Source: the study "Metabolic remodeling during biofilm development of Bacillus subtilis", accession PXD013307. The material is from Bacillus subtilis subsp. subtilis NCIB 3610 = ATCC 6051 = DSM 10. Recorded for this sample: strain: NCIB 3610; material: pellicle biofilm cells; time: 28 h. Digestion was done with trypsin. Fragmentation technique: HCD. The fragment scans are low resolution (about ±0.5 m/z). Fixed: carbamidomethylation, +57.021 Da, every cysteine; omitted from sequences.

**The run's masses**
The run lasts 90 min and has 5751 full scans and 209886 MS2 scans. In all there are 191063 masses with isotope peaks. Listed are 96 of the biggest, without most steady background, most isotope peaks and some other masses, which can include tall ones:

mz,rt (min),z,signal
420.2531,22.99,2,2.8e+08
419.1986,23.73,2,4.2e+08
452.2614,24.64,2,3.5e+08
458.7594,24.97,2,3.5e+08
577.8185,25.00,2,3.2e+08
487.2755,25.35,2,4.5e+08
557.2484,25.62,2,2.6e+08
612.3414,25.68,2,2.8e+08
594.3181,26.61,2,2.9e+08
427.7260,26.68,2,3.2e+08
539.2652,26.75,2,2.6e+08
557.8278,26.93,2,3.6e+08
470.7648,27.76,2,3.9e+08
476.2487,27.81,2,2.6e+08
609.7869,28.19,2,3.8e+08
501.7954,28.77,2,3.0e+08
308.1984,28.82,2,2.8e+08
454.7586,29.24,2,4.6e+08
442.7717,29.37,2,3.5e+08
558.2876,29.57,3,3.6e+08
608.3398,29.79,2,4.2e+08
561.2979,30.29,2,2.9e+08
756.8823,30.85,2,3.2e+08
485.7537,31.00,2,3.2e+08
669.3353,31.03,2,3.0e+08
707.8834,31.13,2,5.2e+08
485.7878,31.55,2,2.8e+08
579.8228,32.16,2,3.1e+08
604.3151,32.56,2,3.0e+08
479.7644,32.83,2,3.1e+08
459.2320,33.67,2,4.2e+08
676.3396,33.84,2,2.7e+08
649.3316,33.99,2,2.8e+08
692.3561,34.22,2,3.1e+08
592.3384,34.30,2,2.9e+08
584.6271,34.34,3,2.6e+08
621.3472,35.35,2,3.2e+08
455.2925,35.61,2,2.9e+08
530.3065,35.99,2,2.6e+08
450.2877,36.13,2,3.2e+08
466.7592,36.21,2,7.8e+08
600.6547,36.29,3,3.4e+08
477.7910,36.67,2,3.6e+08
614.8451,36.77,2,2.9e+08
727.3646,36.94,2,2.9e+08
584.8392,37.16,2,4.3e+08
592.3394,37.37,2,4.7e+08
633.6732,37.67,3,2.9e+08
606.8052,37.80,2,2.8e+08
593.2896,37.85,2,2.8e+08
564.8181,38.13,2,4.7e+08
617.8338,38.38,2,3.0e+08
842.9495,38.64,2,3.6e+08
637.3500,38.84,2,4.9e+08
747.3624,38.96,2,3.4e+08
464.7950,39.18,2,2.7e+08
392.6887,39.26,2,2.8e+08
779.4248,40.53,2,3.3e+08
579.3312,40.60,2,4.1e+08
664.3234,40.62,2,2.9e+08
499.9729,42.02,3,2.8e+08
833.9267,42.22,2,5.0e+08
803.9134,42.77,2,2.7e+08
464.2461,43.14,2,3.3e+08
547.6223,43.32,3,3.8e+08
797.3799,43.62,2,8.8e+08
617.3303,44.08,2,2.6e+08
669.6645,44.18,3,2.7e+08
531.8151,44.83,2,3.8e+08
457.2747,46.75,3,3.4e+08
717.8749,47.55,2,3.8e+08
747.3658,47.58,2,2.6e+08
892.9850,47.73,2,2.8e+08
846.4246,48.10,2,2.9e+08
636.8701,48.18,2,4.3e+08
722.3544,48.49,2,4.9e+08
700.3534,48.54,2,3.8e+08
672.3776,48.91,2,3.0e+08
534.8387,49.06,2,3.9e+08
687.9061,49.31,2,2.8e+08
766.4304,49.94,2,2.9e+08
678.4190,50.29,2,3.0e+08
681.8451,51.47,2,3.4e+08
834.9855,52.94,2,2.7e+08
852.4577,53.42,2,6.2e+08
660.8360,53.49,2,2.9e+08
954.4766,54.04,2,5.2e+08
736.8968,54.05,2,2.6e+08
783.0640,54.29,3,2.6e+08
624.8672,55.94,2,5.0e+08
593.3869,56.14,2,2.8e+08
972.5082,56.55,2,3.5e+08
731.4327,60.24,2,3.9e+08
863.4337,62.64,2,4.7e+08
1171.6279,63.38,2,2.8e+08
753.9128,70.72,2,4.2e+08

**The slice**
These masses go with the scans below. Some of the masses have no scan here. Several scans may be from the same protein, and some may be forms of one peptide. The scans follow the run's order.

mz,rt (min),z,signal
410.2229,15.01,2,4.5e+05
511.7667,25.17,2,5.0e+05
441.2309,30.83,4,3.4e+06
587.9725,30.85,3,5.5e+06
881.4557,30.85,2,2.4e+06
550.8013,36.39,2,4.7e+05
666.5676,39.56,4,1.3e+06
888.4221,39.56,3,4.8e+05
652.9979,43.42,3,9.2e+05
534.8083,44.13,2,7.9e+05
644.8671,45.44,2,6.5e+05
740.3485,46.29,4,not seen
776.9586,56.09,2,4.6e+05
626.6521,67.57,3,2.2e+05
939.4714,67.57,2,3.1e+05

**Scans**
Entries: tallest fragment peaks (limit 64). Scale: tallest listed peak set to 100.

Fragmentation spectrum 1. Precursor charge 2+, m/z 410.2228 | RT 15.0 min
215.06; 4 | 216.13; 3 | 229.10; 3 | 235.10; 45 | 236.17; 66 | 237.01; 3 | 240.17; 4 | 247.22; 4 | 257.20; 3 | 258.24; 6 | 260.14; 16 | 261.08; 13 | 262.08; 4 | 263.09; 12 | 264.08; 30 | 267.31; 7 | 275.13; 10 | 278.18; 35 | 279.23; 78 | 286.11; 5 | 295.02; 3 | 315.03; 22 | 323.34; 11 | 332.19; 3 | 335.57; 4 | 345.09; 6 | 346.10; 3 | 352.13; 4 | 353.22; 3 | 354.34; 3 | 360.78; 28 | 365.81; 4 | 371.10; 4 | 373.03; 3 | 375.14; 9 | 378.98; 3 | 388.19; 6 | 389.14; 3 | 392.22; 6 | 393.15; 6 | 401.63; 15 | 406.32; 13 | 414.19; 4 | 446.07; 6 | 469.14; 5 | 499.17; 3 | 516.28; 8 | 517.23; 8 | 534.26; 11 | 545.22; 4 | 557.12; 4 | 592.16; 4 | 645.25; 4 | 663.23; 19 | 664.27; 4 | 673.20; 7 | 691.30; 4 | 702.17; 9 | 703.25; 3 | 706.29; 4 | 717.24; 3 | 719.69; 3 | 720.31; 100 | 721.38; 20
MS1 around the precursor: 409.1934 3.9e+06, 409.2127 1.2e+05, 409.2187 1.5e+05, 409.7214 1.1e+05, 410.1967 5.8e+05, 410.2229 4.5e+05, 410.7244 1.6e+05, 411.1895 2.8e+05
Candidates:
1) VGEQMKK (prob. 0.95)
Peaks accounted for:
275.13	y2
406.32	y3
534.26	y4
663.23	y5
720.31	y6
360.78	y6(2+)
286.11	b3
414.19	b4
545.22	b5
673.20	b6
388.19	y3-18
323.34	y5-18(2+)
664.27	y5+i
721.38	y6+i

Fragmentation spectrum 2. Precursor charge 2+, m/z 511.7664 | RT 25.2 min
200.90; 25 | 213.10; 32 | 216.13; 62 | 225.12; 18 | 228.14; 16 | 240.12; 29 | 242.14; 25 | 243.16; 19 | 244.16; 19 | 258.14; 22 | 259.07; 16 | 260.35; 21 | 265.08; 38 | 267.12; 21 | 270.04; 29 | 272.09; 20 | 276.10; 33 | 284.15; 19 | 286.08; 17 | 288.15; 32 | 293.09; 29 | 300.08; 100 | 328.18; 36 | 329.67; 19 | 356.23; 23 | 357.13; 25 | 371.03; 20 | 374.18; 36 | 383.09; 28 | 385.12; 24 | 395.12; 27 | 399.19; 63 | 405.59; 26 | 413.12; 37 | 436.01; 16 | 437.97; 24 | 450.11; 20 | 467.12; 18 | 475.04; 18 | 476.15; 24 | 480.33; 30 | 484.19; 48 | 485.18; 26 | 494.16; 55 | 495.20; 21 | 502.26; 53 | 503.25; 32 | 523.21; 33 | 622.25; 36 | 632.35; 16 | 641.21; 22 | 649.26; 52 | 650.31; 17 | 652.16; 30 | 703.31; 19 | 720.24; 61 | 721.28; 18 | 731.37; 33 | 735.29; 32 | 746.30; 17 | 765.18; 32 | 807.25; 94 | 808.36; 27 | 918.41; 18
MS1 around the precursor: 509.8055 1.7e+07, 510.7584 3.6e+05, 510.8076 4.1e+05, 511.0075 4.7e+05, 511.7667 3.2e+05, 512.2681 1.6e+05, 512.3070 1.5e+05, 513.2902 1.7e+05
Candidates:
1) NTSAFQNIK (prob. 0.99)
Peaks accounted for:
260.35	y2
502.26	y4
720.24	y6
807.25	y7
216.13	b2
242.14	y2-18
703.31	y6-17
286.08	b3-17
746.30	b7-17
356.23	y3-18 or b4-18
357.13	b4-17 or y3-17
374.18	y3 or b4
632.35	y5-17 or b6-17
649.26	y5 or b6
721.28	y6+i
808.36	y7+i

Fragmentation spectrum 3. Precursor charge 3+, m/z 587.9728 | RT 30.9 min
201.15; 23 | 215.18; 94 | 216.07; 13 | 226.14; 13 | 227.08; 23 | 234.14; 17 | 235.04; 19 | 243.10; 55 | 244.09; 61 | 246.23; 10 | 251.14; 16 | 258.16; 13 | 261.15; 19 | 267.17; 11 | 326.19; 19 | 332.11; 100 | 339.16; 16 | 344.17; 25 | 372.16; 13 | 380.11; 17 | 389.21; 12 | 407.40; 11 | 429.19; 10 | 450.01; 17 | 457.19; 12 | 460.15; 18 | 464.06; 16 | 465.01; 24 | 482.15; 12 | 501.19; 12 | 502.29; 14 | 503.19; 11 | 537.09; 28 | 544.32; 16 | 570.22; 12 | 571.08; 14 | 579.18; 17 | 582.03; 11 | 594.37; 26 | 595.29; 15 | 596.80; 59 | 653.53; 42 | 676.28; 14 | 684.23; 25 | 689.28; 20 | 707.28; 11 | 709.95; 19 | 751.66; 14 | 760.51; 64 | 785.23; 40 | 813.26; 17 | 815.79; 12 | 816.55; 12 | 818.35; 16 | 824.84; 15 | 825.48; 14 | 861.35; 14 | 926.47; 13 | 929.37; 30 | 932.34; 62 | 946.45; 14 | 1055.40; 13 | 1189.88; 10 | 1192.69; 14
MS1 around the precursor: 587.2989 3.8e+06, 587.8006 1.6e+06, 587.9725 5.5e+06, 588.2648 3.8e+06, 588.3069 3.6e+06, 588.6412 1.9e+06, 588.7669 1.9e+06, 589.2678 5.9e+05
Candidates:
1) IETLIHELHSEKPSE (prob. 0.99)
Peaks accounted for:
235.04	y2
332.11	y3
460.15	y4
676.28	y6
813.26	y7
407.40	y7(2+)
926.47	y8
1055.40	y9
596.80	y10(2+)
653.53	y11(2+)
709.95	y12(2+)
760.51	y13(2+)
824.84	y14(2+)
243.10	b2
344.17	b3
457.19	b4
707.28	b6
326.19	b3-18
215.18	a2
582.03	precursor-18(3+)

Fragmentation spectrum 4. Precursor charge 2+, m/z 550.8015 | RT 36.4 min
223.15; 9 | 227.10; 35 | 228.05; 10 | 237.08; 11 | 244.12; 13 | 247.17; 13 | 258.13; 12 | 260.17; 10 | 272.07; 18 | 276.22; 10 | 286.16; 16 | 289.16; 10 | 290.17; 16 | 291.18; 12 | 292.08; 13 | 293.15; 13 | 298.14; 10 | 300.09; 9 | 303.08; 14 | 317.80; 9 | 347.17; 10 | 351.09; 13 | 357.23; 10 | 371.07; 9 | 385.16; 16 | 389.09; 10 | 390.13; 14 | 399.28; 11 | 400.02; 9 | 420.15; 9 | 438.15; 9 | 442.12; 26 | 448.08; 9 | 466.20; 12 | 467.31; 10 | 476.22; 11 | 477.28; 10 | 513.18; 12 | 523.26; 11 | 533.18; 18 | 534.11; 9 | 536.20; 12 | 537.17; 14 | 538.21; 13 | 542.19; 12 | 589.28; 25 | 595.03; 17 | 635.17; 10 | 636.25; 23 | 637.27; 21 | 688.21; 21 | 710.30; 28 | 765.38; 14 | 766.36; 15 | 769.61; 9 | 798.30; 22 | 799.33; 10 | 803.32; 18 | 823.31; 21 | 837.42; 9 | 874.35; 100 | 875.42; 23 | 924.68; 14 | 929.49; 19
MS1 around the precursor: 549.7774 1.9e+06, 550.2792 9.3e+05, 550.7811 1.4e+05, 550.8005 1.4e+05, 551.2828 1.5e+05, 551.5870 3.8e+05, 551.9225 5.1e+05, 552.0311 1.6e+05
Candidates:
1) LIADVIEGDR (prob. 0.99)
Peaks accounted for:
290.17	y2
347.17	y3
476.22	y4
589.28	y5
688.21	y6
803.32	y7
874.35	y8
227.10	b2
298.14	b3
272.07	y2-18
385.16	a4
875.42	y8+i

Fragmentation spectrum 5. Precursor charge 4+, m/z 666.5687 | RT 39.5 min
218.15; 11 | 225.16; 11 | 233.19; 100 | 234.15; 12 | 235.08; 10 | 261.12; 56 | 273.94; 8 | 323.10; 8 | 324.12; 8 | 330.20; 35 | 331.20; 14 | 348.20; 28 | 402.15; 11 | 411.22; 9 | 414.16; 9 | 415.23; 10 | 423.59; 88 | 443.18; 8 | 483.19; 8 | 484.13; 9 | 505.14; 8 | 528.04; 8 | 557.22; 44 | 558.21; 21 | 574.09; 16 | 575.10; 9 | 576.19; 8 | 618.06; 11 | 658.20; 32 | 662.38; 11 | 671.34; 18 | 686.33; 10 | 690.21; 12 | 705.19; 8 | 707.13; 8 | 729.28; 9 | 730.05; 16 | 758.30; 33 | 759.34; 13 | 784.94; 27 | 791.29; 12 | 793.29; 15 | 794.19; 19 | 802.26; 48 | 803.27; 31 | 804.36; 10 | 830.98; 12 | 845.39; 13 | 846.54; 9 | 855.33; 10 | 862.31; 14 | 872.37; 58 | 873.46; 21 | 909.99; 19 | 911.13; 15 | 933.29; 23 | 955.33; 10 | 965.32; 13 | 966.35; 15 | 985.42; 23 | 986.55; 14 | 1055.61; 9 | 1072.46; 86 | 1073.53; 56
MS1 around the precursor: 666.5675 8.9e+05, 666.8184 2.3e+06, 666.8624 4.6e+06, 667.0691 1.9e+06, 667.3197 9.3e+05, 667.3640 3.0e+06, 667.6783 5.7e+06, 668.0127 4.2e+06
Candidates:
1) GREACLDYIQSHWSDMRPNSLK (prob. 0.90)
Peaks accounted for:
845.39	y7
729.28	y12(2+)
793.29	y13(2+)
414.16	b4
574.09	b5
802.26	b7
965.32	b8
483.19	b8(2+)
909.99	b15(2+)
443.18	y4-18
557.22	b5-17
803.27	b7+i
846.54	y7+i

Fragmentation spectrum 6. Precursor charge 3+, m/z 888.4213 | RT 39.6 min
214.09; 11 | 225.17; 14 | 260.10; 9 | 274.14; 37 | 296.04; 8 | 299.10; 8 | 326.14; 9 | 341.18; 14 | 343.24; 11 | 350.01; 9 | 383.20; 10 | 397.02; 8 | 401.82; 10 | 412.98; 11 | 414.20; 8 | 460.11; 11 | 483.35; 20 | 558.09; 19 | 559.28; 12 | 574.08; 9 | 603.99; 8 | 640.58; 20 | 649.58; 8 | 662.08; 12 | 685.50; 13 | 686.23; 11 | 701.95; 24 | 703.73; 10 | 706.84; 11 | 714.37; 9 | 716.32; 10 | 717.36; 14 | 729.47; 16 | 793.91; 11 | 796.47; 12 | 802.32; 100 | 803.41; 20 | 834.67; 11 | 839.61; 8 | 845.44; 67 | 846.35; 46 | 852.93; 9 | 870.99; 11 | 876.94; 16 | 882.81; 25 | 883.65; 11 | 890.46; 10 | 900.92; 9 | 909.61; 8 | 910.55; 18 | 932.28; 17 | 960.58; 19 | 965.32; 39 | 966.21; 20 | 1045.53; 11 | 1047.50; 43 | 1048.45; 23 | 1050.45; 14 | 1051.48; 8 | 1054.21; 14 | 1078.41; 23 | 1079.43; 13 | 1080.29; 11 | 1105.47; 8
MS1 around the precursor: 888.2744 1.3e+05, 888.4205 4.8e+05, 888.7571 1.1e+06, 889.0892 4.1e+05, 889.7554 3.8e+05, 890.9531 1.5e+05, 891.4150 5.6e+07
The same neutral mass as scan 5, at another charge and at about the same time. Shared peaks include that scan's b5, b7, b8, b8(2+), b15(2+), y7 and y12(2+).
Candidates:
1) GREACLDYIQSHWSDMRPNSLK (prob. 0.99)
Peaks accounted for:
260.10	y2
714.37	y6
845.44	y7
960.58	y8
1047.50	y9
729.47	y12(2+)
1045.53	y17(2+)
214.09	b2
343.24	b3
574.08	b5
802.32	b7
401.82	b7(2+)
965.32	b8
483.35	b8(2+)
1078.41	b9
603.99	b10(2+)
909.61	b15(2+)
326.14	b3-17
803.41	b7+i
846.35	y7+i
966.21	b8+i
1048.45	y9+i
1079.43	b9+i

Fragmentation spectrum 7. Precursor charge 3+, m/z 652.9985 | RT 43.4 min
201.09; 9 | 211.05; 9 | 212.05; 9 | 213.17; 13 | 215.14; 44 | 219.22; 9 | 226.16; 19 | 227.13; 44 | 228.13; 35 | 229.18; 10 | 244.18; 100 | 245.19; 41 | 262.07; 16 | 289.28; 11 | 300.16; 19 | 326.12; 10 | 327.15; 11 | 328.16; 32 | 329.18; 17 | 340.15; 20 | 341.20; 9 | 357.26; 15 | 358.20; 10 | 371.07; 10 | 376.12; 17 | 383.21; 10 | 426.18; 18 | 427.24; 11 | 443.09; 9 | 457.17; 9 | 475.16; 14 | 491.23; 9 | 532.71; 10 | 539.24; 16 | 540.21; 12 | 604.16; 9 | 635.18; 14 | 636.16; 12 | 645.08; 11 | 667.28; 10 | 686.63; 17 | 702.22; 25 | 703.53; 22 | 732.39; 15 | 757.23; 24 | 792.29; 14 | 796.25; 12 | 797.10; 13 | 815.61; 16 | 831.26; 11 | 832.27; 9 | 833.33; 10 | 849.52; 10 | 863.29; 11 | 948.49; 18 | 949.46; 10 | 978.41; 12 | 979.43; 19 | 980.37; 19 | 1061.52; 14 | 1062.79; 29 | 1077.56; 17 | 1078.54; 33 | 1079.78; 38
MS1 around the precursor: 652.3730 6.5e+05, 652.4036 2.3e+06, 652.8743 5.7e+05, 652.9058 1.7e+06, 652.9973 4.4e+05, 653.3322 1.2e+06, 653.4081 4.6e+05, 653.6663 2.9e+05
Candidates:
1) DVLVQTYDNIEQLHNR (prob. 0.99)
Peaks accounted for:
289.28	y2
426.18	y3
539.24	y4
667.28	y5
796.25	y6
815.61	y13(2+)
215.14	b2
328.16	b3
300.16	a3

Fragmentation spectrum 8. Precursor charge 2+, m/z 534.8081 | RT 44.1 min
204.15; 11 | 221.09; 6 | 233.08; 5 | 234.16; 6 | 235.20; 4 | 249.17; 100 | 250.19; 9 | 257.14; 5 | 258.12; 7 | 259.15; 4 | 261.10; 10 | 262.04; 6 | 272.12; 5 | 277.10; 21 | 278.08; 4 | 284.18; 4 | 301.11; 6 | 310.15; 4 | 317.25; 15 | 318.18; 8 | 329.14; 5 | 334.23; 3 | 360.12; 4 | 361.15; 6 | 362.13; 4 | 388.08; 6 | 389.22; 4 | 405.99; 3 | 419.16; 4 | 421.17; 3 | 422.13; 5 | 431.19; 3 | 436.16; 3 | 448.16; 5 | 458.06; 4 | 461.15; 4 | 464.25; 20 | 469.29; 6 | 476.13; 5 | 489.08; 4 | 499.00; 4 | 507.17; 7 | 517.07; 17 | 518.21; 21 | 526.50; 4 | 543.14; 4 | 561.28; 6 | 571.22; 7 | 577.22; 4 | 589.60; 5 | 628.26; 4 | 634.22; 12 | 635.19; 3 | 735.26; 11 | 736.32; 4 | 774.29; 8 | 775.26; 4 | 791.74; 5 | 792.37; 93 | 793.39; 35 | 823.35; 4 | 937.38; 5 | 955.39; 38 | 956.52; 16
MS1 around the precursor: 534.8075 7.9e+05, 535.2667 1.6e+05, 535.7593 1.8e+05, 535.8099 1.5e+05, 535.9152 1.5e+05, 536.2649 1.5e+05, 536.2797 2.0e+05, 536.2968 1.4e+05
Candidates:
1) IYGTGLFLGK (prob. 0.99)
Peaks accounted for:
204.15	y2
317.25	y3
464.25	y4
634.22	y6
735.26	y7
792.37	y8
955.39	y9
277.10	b2
334.23	b3
774.29	y8-18
937.38	y9-18
249.17	a2
635.19	y6+i
736.32	y7+i
775.26	y8-18+i
793.39	y8+i
956.52	y9+i

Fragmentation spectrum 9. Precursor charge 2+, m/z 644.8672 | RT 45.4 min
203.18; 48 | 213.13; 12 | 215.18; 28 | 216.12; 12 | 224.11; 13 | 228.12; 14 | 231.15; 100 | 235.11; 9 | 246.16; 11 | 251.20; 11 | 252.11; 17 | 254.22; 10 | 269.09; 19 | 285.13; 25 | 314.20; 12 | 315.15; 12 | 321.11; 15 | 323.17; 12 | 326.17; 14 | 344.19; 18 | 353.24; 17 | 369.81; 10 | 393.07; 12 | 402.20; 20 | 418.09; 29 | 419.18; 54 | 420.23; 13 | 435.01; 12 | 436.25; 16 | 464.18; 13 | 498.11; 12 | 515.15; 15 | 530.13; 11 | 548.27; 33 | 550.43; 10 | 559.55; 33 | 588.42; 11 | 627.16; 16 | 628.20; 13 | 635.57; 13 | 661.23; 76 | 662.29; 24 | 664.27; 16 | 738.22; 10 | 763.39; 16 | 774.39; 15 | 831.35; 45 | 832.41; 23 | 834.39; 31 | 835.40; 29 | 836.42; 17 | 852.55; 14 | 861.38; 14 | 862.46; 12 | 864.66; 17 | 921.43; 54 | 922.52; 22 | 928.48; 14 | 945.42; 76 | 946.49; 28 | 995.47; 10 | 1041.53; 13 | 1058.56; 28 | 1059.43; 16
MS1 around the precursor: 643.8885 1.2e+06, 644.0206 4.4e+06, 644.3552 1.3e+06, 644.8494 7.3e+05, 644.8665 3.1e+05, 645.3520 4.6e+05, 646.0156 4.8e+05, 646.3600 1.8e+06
Candidates:
1) NGPVGTVSLAFVK (prob. 0.90)
Peaks accounted for:
246.16	y2
393.07	y3
464.18	y4
664.27	y6
763.39	y7
864.66	y8
921.43	y9
559.55	y11(2+)
269.09	b3
228.12	y2-18
251.20	b3-18
252.11	b3-17
922.52	y9+i

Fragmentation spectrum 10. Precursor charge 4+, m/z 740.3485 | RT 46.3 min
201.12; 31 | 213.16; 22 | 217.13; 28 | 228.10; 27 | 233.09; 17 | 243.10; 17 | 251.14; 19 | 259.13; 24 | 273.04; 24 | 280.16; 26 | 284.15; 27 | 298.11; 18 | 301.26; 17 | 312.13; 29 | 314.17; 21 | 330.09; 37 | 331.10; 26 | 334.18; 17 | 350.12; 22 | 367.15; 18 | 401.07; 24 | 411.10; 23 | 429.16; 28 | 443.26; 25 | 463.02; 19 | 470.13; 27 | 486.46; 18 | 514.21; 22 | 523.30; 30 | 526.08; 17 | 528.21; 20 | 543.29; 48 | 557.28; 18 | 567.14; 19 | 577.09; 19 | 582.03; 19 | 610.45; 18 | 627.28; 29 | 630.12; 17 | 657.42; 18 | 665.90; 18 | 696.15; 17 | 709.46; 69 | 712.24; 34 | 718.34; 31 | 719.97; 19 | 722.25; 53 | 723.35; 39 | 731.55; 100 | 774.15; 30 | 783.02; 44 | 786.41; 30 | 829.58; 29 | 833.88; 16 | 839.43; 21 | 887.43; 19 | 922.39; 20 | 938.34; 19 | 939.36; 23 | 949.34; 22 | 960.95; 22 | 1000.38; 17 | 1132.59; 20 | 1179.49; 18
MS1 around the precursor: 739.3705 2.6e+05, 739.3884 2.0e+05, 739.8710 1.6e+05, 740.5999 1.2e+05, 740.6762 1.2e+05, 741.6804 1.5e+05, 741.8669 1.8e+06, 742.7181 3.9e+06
Candidates: no peptide assigned

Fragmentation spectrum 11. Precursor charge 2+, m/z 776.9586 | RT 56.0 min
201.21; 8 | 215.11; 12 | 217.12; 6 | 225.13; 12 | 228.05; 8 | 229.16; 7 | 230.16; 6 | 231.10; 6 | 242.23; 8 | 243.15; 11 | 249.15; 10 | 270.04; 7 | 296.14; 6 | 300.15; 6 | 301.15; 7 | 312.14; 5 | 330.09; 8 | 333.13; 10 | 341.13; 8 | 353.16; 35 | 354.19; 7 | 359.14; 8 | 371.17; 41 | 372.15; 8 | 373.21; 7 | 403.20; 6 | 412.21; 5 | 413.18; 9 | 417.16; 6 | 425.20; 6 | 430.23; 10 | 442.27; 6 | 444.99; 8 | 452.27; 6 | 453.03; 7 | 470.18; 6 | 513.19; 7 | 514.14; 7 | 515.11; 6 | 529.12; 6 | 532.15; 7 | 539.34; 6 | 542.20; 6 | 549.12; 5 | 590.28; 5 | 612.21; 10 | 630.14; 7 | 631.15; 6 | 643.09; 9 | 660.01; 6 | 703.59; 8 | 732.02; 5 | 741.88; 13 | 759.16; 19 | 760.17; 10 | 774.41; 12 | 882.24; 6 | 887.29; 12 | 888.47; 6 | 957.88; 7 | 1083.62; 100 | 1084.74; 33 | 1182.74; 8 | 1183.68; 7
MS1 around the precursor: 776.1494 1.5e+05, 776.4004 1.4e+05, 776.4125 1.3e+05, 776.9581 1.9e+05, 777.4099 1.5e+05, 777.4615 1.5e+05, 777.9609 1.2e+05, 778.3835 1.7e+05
Candidates:
1) ELQVPVIALSQLSR (prob. 0.99)
Peaks accounted for:
590.28	y5
774.41	y7
1083.62	y10
1182.74	y11
243.15	b2
371.17	b3
470.18	b4
225.13	b2-18
353.16	b3-18
452.27	b4-18
215.11	a2
442.27	a4
539.34	a5
372.15	b3+i
1084.74	y10+i
1183.68	y11+i

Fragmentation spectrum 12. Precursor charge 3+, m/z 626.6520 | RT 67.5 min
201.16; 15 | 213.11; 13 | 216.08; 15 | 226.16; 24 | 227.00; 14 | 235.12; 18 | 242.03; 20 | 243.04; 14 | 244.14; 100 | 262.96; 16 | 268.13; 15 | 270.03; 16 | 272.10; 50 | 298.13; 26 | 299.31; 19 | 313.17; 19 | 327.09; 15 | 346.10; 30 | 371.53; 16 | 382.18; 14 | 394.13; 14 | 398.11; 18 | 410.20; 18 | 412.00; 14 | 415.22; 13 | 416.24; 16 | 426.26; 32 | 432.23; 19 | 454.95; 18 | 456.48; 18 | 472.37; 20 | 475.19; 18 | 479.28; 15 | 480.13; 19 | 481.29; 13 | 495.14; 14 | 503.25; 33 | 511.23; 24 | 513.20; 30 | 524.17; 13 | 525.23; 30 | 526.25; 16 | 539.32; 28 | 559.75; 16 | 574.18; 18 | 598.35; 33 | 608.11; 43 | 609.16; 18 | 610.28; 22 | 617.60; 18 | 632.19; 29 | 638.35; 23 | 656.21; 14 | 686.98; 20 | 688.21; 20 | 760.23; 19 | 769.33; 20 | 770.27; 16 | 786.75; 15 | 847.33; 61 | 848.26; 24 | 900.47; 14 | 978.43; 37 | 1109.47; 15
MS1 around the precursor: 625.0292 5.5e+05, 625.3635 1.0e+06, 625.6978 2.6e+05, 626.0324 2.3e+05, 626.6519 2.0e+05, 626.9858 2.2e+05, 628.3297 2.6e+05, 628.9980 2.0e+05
Candidates:
1) LALAGLVMMMSQEAGMPK (prob. 0.99)
Peaks accounted for:
244.14	y2
432.23	y4
503.25	y5
632.19	y6
760.23	y7
847.33	y8
978.43	y9
1109.47	y10
298.13	b3
426.26	b5
539.32	b6
638.35	b7
900.47	b9
559.75	b11(2+)
688.21	b13(2+)
226.16	y2-18
848.26	y8+i

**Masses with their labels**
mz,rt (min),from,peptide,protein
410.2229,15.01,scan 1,VGEQMKK,rbfA
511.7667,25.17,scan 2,NTSAFQNIK,dnaC
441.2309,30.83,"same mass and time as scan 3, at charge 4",IETLIHELHSEKPSE,rbfA
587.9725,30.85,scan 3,IETLIHELHSEKPSE,rbfA
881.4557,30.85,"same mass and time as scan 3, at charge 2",IETLIHELHSEKPSE,rbfA
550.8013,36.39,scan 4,LIADVIEGDR,yhbF
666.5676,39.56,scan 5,GREACLDYIQSHWSDMRPNSLK,ybdZ
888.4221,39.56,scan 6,GREACLDYIQSHWSDMRPNSLK,ybdZ
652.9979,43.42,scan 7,DVLVQTYDNIEQLHNR,dnaC
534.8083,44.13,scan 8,IYGTGLFLGK,yhbF
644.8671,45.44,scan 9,NGPVGTVSLAFVK,dnaC
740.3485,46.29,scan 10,unknown,-
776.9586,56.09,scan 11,ELQVPVIALSQLSR,dnaC
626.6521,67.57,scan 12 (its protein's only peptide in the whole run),LALAGLVMMMSQEAGMPK,ythQ (rests on one peptide)
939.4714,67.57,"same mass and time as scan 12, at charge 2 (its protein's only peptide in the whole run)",LALAGLVMMMSQEAGMPK,ythQ (rests on one peptide)

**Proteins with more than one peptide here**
- Scans 1 and 3: 2 peptides of Ribosome-binding factor A (rbfA, P32731). These scans cover residues 8-14 and 103-117 of its 117 residues.
- Scans 2, 7, 9 and 11: 4 peptides of Replicative DNA helicase DnaC (dnaC, P37469). These scans cover residues 155-179, 352-365 and 421-433 of its 454 residues.
- Scans 4 and 8: 2 peptides of Uncharacterized protein YhbF (yhbF, P39133). These scans cover residues 44-53 and 179-188 of its 235 residues.